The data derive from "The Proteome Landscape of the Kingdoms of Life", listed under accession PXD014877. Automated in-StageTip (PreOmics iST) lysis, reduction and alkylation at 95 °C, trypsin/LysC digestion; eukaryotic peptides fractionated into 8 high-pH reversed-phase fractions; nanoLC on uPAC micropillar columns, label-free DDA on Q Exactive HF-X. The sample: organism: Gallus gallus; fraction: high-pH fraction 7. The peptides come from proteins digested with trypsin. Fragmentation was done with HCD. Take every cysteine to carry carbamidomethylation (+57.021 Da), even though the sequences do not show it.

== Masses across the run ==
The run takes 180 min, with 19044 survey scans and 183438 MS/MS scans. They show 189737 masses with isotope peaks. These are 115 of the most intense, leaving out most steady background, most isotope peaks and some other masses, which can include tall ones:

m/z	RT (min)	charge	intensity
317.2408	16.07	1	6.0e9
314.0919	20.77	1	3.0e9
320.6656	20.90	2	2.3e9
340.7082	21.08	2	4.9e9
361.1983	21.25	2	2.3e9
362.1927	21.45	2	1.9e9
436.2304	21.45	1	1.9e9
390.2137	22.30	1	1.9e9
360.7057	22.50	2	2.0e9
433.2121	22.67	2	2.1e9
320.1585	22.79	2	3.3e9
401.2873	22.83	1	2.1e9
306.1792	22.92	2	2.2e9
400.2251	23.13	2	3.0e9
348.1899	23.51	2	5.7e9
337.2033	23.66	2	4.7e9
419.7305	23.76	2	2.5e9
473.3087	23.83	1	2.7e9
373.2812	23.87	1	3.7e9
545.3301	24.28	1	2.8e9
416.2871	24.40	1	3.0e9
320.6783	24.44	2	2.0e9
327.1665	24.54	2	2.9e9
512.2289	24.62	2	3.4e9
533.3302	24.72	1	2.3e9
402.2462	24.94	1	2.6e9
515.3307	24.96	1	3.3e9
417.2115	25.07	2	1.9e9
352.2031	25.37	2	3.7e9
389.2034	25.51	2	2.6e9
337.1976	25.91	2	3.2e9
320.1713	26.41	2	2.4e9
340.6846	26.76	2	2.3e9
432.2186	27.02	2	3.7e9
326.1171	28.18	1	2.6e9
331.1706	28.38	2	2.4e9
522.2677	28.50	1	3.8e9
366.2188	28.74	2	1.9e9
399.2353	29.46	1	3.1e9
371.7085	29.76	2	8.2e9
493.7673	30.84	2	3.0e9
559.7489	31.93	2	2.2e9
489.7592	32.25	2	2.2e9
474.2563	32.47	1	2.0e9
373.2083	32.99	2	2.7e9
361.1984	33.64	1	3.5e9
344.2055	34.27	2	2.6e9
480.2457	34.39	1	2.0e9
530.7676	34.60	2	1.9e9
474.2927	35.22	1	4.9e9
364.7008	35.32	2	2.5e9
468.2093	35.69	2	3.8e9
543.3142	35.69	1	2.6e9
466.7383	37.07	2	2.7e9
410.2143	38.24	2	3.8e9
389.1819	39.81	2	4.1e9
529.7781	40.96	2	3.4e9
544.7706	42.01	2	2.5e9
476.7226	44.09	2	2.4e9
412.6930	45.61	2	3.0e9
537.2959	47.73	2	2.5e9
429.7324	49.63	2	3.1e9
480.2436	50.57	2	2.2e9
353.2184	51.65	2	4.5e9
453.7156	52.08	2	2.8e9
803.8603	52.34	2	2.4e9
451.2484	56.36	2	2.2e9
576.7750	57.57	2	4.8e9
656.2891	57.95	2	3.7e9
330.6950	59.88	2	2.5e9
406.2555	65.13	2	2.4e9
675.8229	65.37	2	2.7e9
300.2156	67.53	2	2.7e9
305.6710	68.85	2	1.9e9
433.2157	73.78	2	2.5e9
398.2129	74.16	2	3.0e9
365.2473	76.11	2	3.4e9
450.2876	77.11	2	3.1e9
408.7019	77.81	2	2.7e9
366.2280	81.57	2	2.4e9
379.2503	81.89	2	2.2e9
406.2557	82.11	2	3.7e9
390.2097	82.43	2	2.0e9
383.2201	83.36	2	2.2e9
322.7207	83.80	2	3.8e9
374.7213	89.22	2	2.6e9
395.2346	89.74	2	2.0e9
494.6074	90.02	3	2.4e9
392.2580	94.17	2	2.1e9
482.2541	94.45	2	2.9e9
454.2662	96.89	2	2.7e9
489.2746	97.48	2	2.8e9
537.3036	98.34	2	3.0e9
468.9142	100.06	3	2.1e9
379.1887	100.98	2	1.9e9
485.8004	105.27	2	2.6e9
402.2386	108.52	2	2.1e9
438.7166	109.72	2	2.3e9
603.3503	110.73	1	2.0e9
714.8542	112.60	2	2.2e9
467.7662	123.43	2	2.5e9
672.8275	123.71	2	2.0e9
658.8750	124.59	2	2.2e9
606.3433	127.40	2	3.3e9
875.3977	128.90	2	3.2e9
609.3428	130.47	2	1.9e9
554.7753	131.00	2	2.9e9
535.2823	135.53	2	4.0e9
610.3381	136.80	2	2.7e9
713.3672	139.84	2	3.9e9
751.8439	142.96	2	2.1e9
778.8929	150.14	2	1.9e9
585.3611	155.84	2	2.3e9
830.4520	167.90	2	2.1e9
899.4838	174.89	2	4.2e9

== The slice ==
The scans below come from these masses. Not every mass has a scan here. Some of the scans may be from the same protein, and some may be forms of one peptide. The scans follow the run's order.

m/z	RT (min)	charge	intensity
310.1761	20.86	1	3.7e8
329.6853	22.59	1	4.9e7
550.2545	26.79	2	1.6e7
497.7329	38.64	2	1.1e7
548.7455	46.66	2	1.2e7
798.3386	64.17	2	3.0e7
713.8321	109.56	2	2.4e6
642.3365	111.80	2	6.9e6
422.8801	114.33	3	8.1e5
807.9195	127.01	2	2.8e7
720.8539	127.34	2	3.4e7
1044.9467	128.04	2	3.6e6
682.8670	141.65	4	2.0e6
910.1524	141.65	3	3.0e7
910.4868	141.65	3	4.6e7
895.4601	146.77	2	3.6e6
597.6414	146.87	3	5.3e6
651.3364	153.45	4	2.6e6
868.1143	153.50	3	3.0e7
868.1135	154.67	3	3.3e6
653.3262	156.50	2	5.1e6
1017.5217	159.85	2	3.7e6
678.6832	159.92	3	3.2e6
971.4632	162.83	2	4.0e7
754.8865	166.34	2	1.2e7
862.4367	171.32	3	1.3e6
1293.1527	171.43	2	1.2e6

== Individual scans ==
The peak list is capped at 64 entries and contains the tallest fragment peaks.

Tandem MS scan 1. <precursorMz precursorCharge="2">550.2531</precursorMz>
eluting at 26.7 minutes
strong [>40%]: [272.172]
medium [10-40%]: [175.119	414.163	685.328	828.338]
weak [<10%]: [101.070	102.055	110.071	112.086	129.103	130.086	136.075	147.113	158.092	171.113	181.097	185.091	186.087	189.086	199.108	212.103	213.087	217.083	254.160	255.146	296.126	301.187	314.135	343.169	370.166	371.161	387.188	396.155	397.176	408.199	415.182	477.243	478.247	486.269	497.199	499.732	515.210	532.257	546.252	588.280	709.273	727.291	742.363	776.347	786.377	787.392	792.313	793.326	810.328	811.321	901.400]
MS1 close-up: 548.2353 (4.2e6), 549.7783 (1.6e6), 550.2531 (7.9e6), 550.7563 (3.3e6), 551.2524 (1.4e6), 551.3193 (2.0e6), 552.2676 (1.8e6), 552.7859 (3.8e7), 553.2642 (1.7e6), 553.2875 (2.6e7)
Best candidate: TPDTPNSDPR
Match confidence: 0.99
Peak identities:
112.086	imm(R-NH3)
158.092	y1-NH3
171.113	a2
175.119	y1
181.097	b2-H2O
185.091	int. PD-CO
189.086	int. DT-CO
199.108	b2
212.103	int. PN
213.087	int. PD
217.083	int. DT
254.160	y2-H2O
255.146	y2-NH3
272.172	y2
296.126	b3-H2O
314.135	b3
343.169	y6++
387.188	a4
397.176	b4-H2O
414.163	int. PNSD
415.182	b4
499.732	y9++
588.280	y5
685.328	y6
786.377	y7
810.328	b8-H2O
828.338	b8
901.400	y8

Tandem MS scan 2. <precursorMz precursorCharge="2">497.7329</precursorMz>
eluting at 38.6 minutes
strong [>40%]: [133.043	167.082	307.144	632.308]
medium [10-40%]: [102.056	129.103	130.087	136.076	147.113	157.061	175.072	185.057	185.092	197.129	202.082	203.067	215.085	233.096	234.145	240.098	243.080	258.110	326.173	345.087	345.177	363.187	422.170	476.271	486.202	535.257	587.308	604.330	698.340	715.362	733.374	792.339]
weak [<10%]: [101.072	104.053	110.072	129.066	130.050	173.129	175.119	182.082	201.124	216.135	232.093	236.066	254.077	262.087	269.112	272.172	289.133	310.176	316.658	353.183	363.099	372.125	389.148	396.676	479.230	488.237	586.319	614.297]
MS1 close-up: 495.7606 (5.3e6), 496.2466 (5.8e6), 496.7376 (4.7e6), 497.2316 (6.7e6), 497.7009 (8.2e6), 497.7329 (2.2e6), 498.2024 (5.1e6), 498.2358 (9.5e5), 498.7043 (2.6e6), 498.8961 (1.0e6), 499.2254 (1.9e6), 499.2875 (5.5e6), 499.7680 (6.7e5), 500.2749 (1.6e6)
Best candidate: EMEQLESK with an M+1 precursor
Match confidence: 0.99
Peak identities:
101.072	imm(Q)
102.056	a1
104.053	imm(M)
129.103	y1-H2O
130.087	y1-NH3
147.113	y1
216.135	y2-H2O
233.096	a2
234.145	y2
243.080	b2-H2O
345.177	y3-H2O
363.187	y3
372.125	b3-H2O
389.148	int. MEQ
476.271	y4
586.319	y5-H2O
587.308	y5-NH3
604.330	y5
715.362	y6-H2O
733.374	y6

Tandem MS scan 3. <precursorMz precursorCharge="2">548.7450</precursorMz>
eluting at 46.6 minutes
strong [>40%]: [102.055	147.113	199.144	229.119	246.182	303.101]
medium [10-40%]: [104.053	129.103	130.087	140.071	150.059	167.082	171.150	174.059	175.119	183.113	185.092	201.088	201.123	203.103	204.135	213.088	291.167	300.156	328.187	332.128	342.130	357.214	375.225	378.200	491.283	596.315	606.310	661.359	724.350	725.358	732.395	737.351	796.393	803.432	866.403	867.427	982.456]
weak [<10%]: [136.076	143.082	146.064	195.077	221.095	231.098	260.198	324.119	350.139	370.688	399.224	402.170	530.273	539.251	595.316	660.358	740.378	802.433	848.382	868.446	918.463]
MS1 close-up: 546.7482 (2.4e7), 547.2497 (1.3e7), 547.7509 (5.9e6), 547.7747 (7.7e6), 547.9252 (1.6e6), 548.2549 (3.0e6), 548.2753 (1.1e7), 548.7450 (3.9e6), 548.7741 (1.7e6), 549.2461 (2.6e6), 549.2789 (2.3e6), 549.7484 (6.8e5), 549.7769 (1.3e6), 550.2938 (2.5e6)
Best candidate: ETEMDLSSGK
Match confidence: 0.99
Peak identities:
102.055	a1
104.053	imm(M)
129.103	y1-H2O
130.087	y1-NH3
147.113	y1
203.103	a2
204.135	y2
213.088	b2-H2O
231.098	b2
291.167	y3
342.130	b3-H2O
378.200	y4
491.283	y5
606.310	y6
737.351	y7
848.382	y8-H2O

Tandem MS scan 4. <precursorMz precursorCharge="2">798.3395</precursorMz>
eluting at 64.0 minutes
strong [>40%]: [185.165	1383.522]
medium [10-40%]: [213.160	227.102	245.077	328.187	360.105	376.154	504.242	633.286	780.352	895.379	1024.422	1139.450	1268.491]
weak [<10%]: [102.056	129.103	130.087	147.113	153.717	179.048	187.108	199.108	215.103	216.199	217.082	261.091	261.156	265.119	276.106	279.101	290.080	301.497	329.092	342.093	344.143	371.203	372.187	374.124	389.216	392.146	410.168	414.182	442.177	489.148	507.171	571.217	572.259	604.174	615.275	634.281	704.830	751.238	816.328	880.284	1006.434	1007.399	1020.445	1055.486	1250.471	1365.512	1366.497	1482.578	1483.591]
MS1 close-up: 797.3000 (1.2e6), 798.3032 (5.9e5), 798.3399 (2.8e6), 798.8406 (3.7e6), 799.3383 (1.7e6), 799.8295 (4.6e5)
Best candidate: LVDEDEDFEDQNK
Match confidence: 0.99
Peak identities:
102.056	imm(E)
129.103	y1-H2O
130.087	y1-NH3
147.113	y1
185.165	a2
187.108	int. VD-CO
213.160	b2
215.103	int. VD
217.082	int. DE-CO
245.077	int. DE
261.156	y2
328.187	b3
342.093	int. DED-H2O
344.143	int. VDE
360.105	int. DED
371.203	y3-H2O
372.187	y3-NH3
389.216	y3
392.146	int. EDF
489.148	int. DEDE
504.242	y4
507.171	int. DEDF
572.259	b5
615.275	y5-H2O
633.286	y5
780.352	y6
816.328	b7
895.379	y7
1007.399	y8-NH3
1024.422	y8
1139.450	y9
1250.471	y10-H2O
1268.491	y10
1365.512	y11-H2O
1366.497	y11-NH3
1383.522	y11
1482.578	y12
1483.591	y12 isotope

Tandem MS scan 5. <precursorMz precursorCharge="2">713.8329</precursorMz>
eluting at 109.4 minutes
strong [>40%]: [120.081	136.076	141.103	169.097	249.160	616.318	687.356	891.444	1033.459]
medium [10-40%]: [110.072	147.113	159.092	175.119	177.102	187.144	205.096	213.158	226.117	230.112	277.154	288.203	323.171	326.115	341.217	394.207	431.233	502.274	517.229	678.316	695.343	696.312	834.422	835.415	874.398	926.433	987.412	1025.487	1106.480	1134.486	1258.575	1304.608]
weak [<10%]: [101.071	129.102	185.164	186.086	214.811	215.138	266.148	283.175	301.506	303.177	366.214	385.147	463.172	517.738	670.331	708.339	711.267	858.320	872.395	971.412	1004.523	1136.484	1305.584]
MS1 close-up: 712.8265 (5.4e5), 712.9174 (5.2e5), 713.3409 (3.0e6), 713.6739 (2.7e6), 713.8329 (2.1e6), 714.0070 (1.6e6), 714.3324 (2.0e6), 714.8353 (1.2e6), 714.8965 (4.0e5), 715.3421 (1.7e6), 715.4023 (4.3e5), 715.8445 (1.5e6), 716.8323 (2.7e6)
Best candidate: APPQPPFQTHFC
Match confidence: 0.99
Peak identities:
101.071	imm(Q)
110.072	imm(H)
120.081	imm(F)
141.103	a2
169.097	b2
266.148	b3
323.171	int. PPQ
326.115	y2
366.214	a4
394.207	b4
463.172	y3
517.229	y8++
678.316	y11++
708.339	int. PPFQTH
1033.459	y8
1258.575	y10

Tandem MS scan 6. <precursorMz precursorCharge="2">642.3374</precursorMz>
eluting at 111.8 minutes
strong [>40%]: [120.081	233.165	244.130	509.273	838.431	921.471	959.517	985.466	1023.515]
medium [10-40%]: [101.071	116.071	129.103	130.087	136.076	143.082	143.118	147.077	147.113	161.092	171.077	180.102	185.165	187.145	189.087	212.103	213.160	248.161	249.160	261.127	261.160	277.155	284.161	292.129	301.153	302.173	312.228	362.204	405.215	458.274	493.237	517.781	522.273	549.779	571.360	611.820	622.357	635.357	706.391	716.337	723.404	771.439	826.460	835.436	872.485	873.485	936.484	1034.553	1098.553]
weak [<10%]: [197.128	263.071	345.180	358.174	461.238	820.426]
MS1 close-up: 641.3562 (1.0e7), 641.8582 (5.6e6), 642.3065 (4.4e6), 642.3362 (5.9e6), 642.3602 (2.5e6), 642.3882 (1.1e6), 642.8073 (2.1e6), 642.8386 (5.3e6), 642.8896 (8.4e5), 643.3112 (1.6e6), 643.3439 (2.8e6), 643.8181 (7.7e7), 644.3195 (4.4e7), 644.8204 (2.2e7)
Best candidate: FLSTEAISIM(ox)R
Match confidence: 0.99
Peak identities:
120.081	imm(F)
233.165	a2
261.160	b2
284.161	int. LST-H2O
302.173	int. LST
458.274	y4-CH4SO
522.273	y4
571.360	y5-CH4SO
635.357	y5
706.391	y6
771.439	y7-CH4SO
835.436	y7
872.485	y8-CH4SO
873.485	y8-CH4SO isotope
936.484	y8
959.517	y9-CH4SO
1023.515	y9

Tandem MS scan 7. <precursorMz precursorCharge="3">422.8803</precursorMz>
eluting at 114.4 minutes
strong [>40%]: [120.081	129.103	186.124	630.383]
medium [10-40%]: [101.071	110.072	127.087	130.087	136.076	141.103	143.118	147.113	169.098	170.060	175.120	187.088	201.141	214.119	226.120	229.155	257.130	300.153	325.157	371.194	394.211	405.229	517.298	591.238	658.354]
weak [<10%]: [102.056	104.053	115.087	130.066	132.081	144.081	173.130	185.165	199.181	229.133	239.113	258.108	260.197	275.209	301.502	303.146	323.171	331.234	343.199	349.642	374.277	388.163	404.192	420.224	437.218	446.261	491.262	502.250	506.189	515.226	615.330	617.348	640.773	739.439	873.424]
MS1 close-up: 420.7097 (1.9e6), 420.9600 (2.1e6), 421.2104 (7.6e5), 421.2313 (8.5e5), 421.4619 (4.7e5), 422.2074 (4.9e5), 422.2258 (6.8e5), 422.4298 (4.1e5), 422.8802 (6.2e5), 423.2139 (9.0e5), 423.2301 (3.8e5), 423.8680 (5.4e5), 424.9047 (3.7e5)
Against scan 5, this peptide measures about 160.03 Da lighter. Recurring here: scan 5's b2 and b4. Moved by the same mass, divided by the ion's charge: that scan's y3 to 303.146 (y2 here), y8 to 873.424 (y7 here), y8++ to 437.218 (y7++ here).
Best candidate: APPQPPFQTHF
Match confidence: 0.75
Next best: other [0.25]
Peak identities:
101.071	imm(Q)
110.072	imm(H)
120.081	imm(F)
141.103	a2
169.098	b2
303.146	y2
323.171	int. PPQ
394.211	b4
404.192	y3
420.224	int. PPQP
437.218	y7++
491.262	b5
515.226	y4-NH3
873.424	y7

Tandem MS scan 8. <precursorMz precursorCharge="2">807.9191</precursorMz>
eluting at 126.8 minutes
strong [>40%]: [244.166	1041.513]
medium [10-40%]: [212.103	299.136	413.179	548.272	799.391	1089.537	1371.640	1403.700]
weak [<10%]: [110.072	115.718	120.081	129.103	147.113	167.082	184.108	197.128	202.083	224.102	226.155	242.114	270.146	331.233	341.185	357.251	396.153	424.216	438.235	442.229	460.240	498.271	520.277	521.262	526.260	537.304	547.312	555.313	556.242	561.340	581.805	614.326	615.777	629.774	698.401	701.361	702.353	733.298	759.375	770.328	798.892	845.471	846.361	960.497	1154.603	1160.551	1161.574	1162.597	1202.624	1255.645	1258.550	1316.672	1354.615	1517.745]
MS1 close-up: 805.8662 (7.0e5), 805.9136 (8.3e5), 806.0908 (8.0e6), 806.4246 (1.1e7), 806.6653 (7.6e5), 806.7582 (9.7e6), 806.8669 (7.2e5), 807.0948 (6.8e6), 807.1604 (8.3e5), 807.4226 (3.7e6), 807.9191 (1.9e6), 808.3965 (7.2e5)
Best candidate: ATSVTLPGWSPNEVR with an M+1 precursor
Match confidence: 0.90
Peak identities:
242.114	b3-H2O
299.136	int. SPN
341.185	b4-H2O
442.229	b5-H2O
460.240	b5
521.262	y9++
555.313	b6-H2O
614.326	y5
701.361	y6
1041.513	y9
1154.603	y10
1255.645	y11

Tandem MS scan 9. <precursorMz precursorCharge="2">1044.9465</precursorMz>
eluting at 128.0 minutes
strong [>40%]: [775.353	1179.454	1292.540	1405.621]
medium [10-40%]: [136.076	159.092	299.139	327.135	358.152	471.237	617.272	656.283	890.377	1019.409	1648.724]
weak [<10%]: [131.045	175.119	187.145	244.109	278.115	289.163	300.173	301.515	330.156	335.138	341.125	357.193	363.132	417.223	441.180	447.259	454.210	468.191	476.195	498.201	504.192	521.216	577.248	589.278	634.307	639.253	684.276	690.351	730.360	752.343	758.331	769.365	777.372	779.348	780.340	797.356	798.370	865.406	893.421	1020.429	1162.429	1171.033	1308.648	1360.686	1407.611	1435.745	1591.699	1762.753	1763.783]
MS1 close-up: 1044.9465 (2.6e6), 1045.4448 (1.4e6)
Best candidate: YYNGWLICEDPTCQNR
Match confidence: 0.99
Peak identities:
136.076	imm(Y)
159.092	imm(W)
175.119	y1
244.109	int. GW
278.115	int. YN
289.163	y2
299.139	a2
300.173	int. WL
327.135	b2
335.138	int. YNG
357.193	int. GWL
358.152	int. NGW
417.223	y3
441.180	b3
471.237	int. NGWL
498.201	b4
504.192	int. TCQN
521.216	int. YNGW
577.248	y4
656.283	a5
684.276	b5
758.331	y6-NH3
769.365	a6
775.353	y6
779.348	b6-H2O
780.340	b6-NH3
797.356	b6
890.377	y7
893.421	b7-NH3
1019.409	y8
1162.429	y9-NH3
1179.454	y9
1292.540	y10
1405.621	y11
1591.699	y12
1648.724	y13
1762.753	y14

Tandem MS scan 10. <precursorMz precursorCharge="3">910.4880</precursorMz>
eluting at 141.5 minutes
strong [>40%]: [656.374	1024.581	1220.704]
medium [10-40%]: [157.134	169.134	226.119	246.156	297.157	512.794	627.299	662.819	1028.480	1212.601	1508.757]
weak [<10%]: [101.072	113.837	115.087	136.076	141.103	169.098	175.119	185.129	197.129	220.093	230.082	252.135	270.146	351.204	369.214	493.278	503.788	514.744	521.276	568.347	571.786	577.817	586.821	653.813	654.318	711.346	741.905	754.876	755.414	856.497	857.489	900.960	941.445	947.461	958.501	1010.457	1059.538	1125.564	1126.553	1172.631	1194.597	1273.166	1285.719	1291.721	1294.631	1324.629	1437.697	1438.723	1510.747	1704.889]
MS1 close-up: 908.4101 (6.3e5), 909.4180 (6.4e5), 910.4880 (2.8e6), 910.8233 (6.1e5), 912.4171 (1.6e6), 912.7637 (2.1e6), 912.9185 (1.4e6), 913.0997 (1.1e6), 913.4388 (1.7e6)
Best candidate: AIPTVNHSGTFSPQAPVPATVPVVDAR with an M+1 precursor
Match confidence: 0.90
Peak identities:
101.072	imm(Q)
141.103	int. AP-CO
157.134	a2
169.098	int. AP
169.134	int. PV-CO
175.119	y1
185.129	b2
197.129	int. PV
226.119	int. PQ
246.156	y2
252.135	int. PAT-H2O
270.146	int. PAT
297.157	int. PQA
369.214	y7-H2O++
493.278	int. PQAPV
503.788	y10-H2O++
512.794	y10++
656.374	y6
754.876	b15++
856.497	y8
1024.581	y10
1125.564	b11
1194.597	b12-H2O
1212.601	b12
1220.704	y12
1291.721	y13
1437.697	b14
1508.757	b15
1704.889	b17

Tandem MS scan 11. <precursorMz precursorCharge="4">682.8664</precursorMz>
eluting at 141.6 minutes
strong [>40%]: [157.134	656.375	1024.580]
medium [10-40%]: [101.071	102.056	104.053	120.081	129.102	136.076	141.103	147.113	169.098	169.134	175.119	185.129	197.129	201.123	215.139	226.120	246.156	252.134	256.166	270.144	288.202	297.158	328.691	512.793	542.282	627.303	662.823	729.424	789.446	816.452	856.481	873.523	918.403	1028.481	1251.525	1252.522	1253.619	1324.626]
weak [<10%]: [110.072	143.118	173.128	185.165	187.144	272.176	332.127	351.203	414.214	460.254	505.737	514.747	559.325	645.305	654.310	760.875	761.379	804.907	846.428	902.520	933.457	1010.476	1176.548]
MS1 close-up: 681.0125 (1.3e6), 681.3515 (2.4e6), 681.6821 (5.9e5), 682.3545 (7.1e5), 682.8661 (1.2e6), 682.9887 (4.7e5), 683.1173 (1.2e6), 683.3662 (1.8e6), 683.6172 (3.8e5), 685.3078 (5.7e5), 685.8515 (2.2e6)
Best candidate: AIPTVNHSGTFSPQAPVPATVPVVDAR
Match confidence: 0.90
Peak identities:
101.071	imm(Q)
110.072	imm(H)
120.081	imm(F)
157.134	a2
175.119	y1
185.129	b2
246.156	y2
252.134	int. PAT-H2O
270.144	int. PAT
297.158	int. PQA
328.691	y6++
460.254	y4
512.793	y10++
559.325	y5
656.375	y6
856.481	y8
1024.580	y10

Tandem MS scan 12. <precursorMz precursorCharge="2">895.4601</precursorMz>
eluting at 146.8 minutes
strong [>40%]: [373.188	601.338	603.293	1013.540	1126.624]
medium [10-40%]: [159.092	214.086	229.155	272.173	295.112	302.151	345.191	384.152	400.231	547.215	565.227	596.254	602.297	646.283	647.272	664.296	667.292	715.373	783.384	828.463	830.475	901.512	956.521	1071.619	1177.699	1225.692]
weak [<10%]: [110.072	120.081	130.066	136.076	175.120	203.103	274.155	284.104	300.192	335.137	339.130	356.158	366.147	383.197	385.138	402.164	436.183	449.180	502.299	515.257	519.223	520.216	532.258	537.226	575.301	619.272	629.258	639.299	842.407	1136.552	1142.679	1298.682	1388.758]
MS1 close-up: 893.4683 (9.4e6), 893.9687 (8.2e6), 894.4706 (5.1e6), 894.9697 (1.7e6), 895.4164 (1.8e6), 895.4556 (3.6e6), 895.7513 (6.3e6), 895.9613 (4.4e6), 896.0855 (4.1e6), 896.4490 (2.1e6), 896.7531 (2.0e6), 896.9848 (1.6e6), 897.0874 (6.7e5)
Best candidate: ETGNYVIGQILSDQPR
Match confidence: 0.99
Peak identities:
136.076	imm(Y)
175.120	y1
203.103	a2
272.173	y2
335.137	int. GNY
384.152	b4-H2O
385.138	b4-NH3
400.231	y3
402.164	b4
436.183	int. TGNY
515.257	y4
547.215	b5-H2O
565.227	b5
602.297	y5
646.283	b6-H2O
647.272	b6-NH3
664.296	b6
715.373	y6
828.463	y7
956.521	y8
1013.540	y9
1126.624	y10
1225.692	y11
1388.758	y12

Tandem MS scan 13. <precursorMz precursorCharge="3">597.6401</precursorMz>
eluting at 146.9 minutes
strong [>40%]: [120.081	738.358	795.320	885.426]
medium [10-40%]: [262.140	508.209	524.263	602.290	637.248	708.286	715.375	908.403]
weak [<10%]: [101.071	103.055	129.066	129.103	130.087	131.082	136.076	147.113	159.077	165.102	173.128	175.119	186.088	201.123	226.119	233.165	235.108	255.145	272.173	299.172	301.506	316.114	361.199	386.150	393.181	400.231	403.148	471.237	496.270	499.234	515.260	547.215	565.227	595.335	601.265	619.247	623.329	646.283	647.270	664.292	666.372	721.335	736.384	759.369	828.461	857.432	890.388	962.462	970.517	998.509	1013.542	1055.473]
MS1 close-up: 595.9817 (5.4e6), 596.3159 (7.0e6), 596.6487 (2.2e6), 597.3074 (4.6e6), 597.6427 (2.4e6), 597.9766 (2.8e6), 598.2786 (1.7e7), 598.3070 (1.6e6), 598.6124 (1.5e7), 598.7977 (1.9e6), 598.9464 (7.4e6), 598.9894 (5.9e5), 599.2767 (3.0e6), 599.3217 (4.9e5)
Best candidate: ETGNYVIGQILSDQPR with an M+1 precursor
Match confidence: 0.99
Peak identities:
101.071	imm(Q)
136.076	imm(Y)
175.119	y1
255.145	y2-NH3
272.173	y2
299.172	int. IGQ
400.231	y3
515.260	y4
547.215	b5-H2O
565.227	b5
602.290	y5
646.283	b6-H2O
647.270	b6-NH3
664.292	b6
715.375	y6
759.369	b7-H2O
828.461	y7
962.462	b9
1013.542	y9

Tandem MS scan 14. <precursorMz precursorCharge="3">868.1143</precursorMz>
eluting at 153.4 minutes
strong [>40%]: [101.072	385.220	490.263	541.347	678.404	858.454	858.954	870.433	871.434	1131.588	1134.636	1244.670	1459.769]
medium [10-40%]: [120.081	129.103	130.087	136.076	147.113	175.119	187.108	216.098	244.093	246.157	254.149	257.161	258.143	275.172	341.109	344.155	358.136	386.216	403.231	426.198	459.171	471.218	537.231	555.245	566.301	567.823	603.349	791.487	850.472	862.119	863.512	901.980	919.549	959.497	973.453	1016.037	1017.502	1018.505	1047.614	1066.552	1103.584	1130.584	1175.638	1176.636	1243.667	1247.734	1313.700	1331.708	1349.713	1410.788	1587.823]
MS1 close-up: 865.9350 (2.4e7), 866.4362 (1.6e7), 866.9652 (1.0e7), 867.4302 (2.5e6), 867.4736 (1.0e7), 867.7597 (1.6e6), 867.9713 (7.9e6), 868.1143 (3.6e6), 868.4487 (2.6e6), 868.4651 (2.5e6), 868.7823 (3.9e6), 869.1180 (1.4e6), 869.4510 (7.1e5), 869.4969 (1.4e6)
Best candidate: QDNLTIDTQYYLSQQIHPVVAR
Match confidence: 0.99
Peak identities:
101.072	a1
136.076	imm(Y)
175.119	y1
216.098	a2
244.093	b2
246.157	y2
341.109	b3-NH3
344.155	int. SQQ
358.136	b3
471.218	b4
541.347	y5
555.245	b5-NH3
567.823	y10++
678.404	y6
791.487	y7
862.119	parent-H2O+++
901.980	y15++
919.549	y8
959.497	y16++
1016.037	y17++
1047.614	y9
1066.552	y18++
1134.636	y10
1247.734	y11
1410.788	y12

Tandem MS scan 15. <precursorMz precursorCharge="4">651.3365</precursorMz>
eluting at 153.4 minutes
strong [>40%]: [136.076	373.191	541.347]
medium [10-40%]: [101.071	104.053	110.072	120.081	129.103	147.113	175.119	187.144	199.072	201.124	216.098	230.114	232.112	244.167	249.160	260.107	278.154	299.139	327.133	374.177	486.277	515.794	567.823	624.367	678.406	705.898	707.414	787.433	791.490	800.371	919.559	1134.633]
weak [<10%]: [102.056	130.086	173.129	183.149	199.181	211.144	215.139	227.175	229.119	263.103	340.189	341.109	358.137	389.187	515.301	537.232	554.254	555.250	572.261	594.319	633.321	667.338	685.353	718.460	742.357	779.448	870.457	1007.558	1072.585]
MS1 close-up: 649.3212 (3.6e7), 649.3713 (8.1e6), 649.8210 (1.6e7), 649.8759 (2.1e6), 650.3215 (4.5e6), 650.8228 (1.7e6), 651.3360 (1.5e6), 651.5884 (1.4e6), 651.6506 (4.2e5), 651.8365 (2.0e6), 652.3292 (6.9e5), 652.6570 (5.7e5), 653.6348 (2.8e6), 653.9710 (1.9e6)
Same neutral mass as scan 14, in a different charge state and at about the same time. The peaks in common include scan 14's b3, y1, y5, y6, y7, y8, y10 and y10++.
Best candidate: QDNLTIDTQYYLSQQIHPVVAR
Match confidence: 0.99
Peak identities:
101.071	a1
110.072	imm(H)
136.076	imm(Y)
173.129	int. LS-CO
175.119	y1
187.144	int. LT-CO
201.124	int. LS
215.139	int. LT
216.098	a2
229.119	int. ID
230.114	int. TQ
299.139	int. YY-CO
327.133	int. YY
341.109	b3-NH3
358.137	b3
515.794	y9-NH3++
541.347	y5
554.254	b5-H2O
555.250	b5-NH3
567.823	y10++
572.261	b5
624.367	y11++
667.338	b6-H2O
678.406	y6
685.353	b6
705.898	y12++
787.433	y13++
791.490	y7
800.371	b7
919.559	y8
1134.633	y10

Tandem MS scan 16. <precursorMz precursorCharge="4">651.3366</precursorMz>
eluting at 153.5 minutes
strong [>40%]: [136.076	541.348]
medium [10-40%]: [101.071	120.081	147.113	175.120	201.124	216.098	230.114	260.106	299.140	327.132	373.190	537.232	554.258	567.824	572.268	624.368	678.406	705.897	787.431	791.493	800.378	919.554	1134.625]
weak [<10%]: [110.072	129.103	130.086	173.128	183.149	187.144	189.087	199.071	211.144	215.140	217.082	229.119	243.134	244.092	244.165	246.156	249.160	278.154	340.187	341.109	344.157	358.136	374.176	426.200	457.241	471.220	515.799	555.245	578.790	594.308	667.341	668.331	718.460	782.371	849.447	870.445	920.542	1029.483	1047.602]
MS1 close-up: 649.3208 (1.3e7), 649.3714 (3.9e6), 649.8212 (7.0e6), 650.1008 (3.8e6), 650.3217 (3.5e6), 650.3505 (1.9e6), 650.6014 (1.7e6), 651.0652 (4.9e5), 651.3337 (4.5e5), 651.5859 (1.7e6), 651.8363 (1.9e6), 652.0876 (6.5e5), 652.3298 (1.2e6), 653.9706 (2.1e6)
The same precursor as scan 15 and at about the same time. The peaks in common include that scan's y6, y7, y8, y10, y10++, y11++, y12++ and y13++.
Best candidate: QDNLTIDTQYYLSQQIHPVVAR
Match confidence: 0.99
Peak identities:
101.071	a1
110.072	imm(H)
136.076	imm(Y)
173.128	int. LS-CO
175.120	y1
187.144	int. LT-CO
189.087	int. DT-CO
199.071	int. DT-H2O
201.124	int. LS
215.140	int. LT
216.098	a2
217.082	int. DT
229.119	int. ID
230.114	int. TQ
244.092	b2
246.156	y2
299.140	int. YY-CO
327.132	int. YY
341.109	b3-NH3
344.157	int. SQQ
358.136	b3
457.241	int. LSQQ
471.220	b4
515.799	y9-NH3++
541.348	y5
554.258	b5-H2O
555.245	b5-NH3
567.824	y10++
572.268	b5
624.368	y11++
667.341	b6-H2O
668.331	b6-NH3
678.406	y6
705.897	y12++
782.371	b7-H2O
787.431	y13++
791.493	y7
800.378	b7
919.554	y8
1029.483	b9
1047.602	y9
1134.625	y10

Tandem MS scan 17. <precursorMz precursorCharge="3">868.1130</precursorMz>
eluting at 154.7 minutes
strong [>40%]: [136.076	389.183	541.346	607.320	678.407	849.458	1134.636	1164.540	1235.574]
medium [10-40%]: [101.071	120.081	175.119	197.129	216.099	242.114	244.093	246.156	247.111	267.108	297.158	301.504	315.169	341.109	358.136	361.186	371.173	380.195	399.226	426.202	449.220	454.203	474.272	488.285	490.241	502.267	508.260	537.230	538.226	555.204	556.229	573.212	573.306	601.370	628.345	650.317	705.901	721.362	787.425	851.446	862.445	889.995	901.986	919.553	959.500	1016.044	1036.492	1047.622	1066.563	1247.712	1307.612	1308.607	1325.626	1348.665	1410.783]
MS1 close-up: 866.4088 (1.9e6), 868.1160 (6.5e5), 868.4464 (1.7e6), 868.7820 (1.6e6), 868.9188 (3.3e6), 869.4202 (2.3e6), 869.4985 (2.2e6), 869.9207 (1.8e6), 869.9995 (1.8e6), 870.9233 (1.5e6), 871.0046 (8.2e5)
The same neutral mass as scan 16, at another charge. Recurring here: that scan's y2, y5, y6, y8, y9, y10, y12++ and y13++.
Best candidate: QDNLTIDTQYYLSQQIHPVVAR
Match confidence: 0.99
Peak identities:
101.071	a1
136.076	imm(Y)
175.119	y1
197.129	int. PV
216.099	a2
244.093	b2
246.156	y2
341.109	b3-NH3
358.136	b3
541.346	y5
678.407	y6
705.901	y12++
787.425	y13++
851.446	y14++
862.445	parent-NH3+++
901.986	y15++
919.553	y8
959.500	y16++
1016.044	y17++
1047.622	y9
1066.563	y18++
1134.636	y10
1247.712	y11
1410.783	y12

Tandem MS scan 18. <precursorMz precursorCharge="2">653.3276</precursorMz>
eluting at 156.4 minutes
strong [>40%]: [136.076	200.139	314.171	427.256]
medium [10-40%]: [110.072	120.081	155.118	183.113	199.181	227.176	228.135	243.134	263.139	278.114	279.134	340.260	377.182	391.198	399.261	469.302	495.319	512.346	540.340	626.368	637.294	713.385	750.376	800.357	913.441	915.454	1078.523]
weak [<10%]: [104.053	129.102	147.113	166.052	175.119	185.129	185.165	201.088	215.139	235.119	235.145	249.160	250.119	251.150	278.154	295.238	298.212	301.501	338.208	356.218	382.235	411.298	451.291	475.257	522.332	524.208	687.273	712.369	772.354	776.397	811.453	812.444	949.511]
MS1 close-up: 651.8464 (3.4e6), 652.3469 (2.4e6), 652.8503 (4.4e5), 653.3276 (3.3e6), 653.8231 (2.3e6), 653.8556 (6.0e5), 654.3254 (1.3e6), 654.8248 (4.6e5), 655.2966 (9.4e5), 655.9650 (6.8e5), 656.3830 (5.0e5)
Best candidate: NLYSDSPHLLF
Match confidence: 0.60
Next best: other [0.40]
Peak identities:
110.072	imm(H)
120.081	imm(F)
136.076	imm(Y)
200.139	a2
228.135	b2
391.198	b3
626.368	y5
915.454	y8
1078.523	y9

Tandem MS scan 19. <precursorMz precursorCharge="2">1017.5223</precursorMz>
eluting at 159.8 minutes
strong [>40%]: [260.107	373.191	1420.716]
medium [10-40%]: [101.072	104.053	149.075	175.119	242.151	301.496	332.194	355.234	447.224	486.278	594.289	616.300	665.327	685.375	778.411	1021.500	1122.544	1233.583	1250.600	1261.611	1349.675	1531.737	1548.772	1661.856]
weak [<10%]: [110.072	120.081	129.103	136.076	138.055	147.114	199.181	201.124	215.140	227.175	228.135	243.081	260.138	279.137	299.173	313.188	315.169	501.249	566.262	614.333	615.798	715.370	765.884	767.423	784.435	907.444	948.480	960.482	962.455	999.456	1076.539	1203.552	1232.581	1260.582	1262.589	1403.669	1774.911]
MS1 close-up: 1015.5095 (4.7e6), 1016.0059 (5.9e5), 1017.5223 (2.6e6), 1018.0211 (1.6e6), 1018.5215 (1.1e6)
Best candidate: MQILQAVQTNELAFDNAK
Match confidence: 0.99
Peak identities:
101.072	imm(Q)
104.053	imm(M)
120.081	imm(F)
129.103	y1-H2O
147.114	y1
199.181	int. IL-CO
201.124	y2-NH3
227.175	int. IL
228.135	int. VQ
242.151	int. QI
243.081	b2-NH3
260.107	b2
299.173	int. QAV
313.188	int. LQA
315.169	y3-NH3
332.194	y3
355.234	int. QIL
373.191	b3
447.224	y4
486.278	b4
594.289	y5
614.333	b5
665.327	y6
685.375	b6
765.884	y14-H2O++
767.423	b7-NH3
778.411	y7
784.435	b7
907.444	y8
1021.500	y9
1122.544	y10
1232.581	y11-H2O
1233.583	y11-NH3
1250.600	y11
1349.675	y12
1403.669	y13-NH3
1420.716	y13
1531.737	y14-NH3
1548.772	y14
1661.856	y15
1774.911	y16

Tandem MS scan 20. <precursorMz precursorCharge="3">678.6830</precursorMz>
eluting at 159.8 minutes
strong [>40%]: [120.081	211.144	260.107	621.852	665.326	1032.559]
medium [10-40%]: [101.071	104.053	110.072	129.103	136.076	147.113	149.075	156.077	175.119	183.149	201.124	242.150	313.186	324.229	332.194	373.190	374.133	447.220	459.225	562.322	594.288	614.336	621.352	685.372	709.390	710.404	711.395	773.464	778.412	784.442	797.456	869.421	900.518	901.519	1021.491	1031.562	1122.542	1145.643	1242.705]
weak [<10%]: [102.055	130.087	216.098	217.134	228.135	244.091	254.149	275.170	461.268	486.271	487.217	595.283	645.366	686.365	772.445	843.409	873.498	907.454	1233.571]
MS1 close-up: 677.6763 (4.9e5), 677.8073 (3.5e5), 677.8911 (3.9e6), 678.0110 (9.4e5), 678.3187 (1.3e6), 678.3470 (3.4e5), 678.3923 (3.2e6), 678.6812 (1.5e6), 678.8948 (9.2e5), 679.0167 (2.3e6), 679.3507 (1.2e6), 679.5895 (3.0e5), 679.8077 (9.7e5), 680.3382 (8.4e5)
Same neutral mass as scan 19, at another charge and at about the same time. Recurring here: scan 19's y3, y4, y5, y6, y7, y8, y9 and y10.
Best candidate: MQILQAVQTNELAFDNAK
Match confidence: 0.99
Peak identities:
101.071	imm(Q)
102.055	imm(E)
104.053	imm(M)
120.081	imm(F)
129.103	y1-H2O
130.087	y1-NH3
147.113	y1
201.124	y2-NH3
260.107	b2
313.186	int. LQA
332.194	y3
373.190	b3
447.220	y4
486.271	b4
594.288	y5
614.336	b5
665.326	y6
685.372	b6
778.412	y7
784.442	b7
907.454	y8
1021.491	y9
1122.542	y10
1233.571	y11-NH3

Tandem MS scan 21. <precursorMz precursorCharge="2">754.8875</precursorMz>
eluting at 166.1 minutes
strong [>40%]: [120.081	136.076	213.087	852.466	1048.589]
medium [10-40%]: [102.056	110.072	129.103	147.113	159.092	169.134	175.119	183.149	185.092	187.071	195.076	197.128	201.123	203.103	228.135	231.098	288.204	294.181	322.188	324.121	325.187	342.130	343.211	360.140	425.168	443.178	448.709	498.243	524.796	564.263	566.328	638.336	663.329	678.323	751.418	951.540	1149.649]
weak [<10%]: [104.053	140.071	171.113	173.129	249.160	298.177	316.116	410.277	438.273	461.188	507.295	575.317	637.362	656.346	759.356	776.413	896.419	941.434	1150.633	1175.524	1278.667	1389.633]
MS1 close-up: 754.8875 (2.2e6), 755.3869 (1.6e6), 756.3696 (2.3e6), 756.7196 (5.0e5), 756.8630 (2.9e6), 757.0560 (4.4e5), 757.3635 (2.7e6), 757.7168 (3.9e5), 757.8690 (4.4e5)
Best candidate: ETETPVTIMNVFK
Match confidence: 0.99
Peak identities:
102.056	a1
104.053	imm(M)
120.081	imm(F)
129.103	y1-H2O
147.113	y1
169.134	int. PV-CO
173.129	int. VT-CO
197.128	int. PV
201.123	int. VT
203.103	a2
213.087	b2-H2O
231.098	b2
294.181	y2
298.177	int. TPV
342.130	b3-H2O
360.140	b3
443.178	b4-H2O
461.188	b4
507.295	y4
524.796	y9++
575.317	y10++
638.336	y5
656.346	int. PVTIMN
751.418	y6
852.466	y7
951.540	y8
1048.589	y9
1278.667	y11

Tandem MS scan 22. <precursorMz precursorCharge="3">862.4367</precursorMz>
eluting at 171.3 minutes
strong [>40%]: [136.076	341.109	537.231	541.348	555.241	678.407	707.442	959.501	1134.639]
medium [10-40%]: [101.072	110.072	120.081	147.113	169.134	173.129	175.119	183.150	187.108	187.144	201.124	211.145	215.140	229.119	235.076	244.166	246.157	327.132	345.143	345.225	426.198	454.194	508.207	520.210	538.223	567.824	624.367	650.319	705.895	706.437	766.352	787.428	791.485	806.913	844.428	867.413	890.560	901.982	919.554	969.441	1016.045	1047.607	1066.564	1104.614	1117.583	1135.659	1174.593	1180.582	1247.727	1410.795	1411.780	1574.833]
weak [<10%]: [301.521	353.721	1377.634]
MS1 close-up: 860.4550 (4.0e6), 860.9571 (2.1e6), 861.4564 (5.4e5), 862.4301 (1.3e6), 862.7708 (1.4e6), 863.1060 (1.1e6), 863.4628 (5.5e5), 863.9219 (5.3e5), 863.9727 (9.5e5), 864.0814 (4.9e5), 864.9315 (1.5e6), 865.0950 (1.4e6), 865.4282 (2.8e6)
Compared with scan 15, the neutral mass is about 17.03 Da lighter. Recurring here: scan 15's y6, y7, y8, y10, y10++, y11++, y12++ and y13++. Moved by the same mass: scan 15's b3 to 341.109, b5 to 555.241.
Best candidate: (pyro)-QDNLTIDTQYYLSQQIHPVVAR
Match confidence: 0.99
Peak identities:
101.072	imm(Q)
110.072	imm(H)
136.076	imm(Y)
173.129	int. LS-CO
175.119	y1
187.144	int. LT-CO
201.124	int. LS
215.140	int. LT
229.119	int. ID
246.157	y2
327.132	int. YY
341.109	b3
345.143	int. DTQ
345.225	y3
426.198	a4
454.194	b4
508.207	int. DTQY
537.231	b5-H2O
541.348	y5
555.241	b5
567.824	y10++
624.367	y11++
650.319	b6-H2O
678.407	y6
705.895	y12++
787.428	y13++
791.485	y7
901.982	y15++
919.554	y8
959.501	y16++
1016.045	y17++
1047.607	y9
1066.564	y18++
1134.639	y10
1247.727	y11
1410.795	y12

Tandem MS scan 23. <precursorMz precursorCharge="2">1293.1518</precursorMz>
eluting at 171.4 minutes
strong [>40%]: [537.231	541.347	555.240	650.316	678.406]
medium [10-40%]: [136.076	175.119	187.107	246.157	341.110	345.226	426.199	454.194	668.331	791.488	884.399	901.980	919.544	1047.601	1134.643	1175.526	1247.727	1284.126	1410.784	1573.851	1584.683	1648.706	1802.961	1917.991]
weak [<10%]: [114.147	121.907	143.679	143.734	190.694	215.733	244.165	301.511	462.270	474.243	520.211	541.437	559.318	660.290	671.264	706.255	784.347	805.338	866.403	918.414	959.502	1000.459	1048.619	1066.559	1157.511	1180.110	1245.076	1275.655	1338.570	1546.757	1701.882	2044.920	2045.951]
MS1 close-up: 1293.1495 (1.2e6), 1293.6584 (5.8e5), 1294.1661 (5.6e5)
Same neutral mass as scan 22, in a different charge state and at about the same time. Recurring here: that scan's y8, y9, y10, y11, y12, y15++, y16++ and y18++.
Best candidate: (pyro)-QDNLTIDTQYYLSQQIHPVVAR
Match confidence: 0.99
Peak identities:
136.076	imm(Y)
175.119	y1
246.157	y2
341.110	b3
345.226	y3
426.199	a4
454.194	b4
537.231	b5-H2O
541.347	y5
555.240	b5
650.316	b6-H2O
668.331	b6
678.406	y6
791.488	y7
866.403	b8-H2O
884.399	b8
901.980	y15++
919.544	y8
959.502	y16++
1047.601	y9
1066.559	y18++
1134.643	y10
1157.511	b10-H2O
1175.526	b10
1180.110	y20++
1247.727	y11
1338.570	b11
1410.784	y12
1573.851	y13
1701.882	y14
1802.961	y15
1917.991	y16

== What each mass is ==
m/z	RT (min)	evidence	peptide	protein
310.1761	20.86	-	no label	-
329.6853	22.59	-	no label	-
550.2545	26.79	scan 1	TPDTPNSDPR	PKN2
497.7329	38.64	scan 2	EMEQLESK with an M+1 precursor	POLA1
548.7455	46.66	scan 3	ETEMDLSSGK	POLA1
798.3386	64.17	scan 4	LVDEDEDFEDQNK	POLA1
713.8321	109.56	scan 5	APPQPPFQTHFC	POLA1
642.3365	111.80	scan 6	FLSTEAISIM(ox)R	PKN2
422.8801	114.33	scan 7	APPQPPFQTHF (uncertain)	POLA1, if the peptide is right
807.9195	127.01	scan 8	ATSVTLPGWSPNEVR with an M+1 precursor	PKN2
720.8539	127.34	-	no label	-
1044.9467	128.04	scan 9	YYNGWLICEDPTCQNR	POLA1
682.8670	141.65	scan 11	AIPTVNHSGTFSPQAPVPATVPVVDAR	PKN2
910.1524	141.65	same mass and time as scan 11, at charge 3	AIPTVNHSGTFSPQAPVPATVPVVDAR	PKN2
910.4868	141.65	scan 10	AIPTVNHSGTFSPQAPVPATVPVVDAR with an M+1 precursor	PKN2
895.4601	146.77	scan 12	ETGNYVIGQILSDQPR	POLA1
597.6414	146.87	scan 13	ETGNYVIGQILSDQPR with an M+1 precursor	POLA1
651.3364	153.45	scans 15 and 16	QDNLTIDTQYYLSQQIHPVVAR	POLA1
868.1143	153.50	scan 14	QDNLTIDTQYYLSQQIHPVVAR	POLA1
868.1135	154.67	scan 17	QDNLTIDTQYYLSQQIHPVVAR	POLA1
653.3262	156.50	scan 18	NLYSDSPHLLF (uncertain)	POLA1, if the peptide is right
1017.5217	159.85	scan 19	MQILQAVQTNELAFDNAK	PKN2
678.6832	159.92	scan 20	MQILQAVQTNELAFDNAK	PKN2
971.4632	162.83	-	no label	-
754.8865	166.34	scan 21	ETETPVTIMNVFK	POLA1
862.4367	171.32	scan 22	(pyro)-QDNLTIDTQYYLSQQIHPVVAR	POLA1
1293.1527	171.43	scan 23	(pyro)-QDNLTIDTQYYLSQQIHPVVAR	POLA1

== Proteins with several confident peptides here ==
- Scans 1, 6, 8, 10, 11, 19 and 20: 5 peptides of Serine/threonine-protein kinase N2 (PKN2, E1BYS6). These scans cover residues 178-187, 248-265, 406-420, 579-605 and 937-947 of its 1042 residues.
- Scans 2, 3, 4, 5, 9, 12, 13, 14, 15, 16, 17, 21, 22 and 23: 8 peptides of DNA polymerase (POLA1, A0A8V0X4G3). These scans cover residues 307-314, 417-439, 598-609, 841-853, 1114-1129, 1225-1246 and 1366-1381 of its 1496 residues. Scans 7 and 18 may belong here too.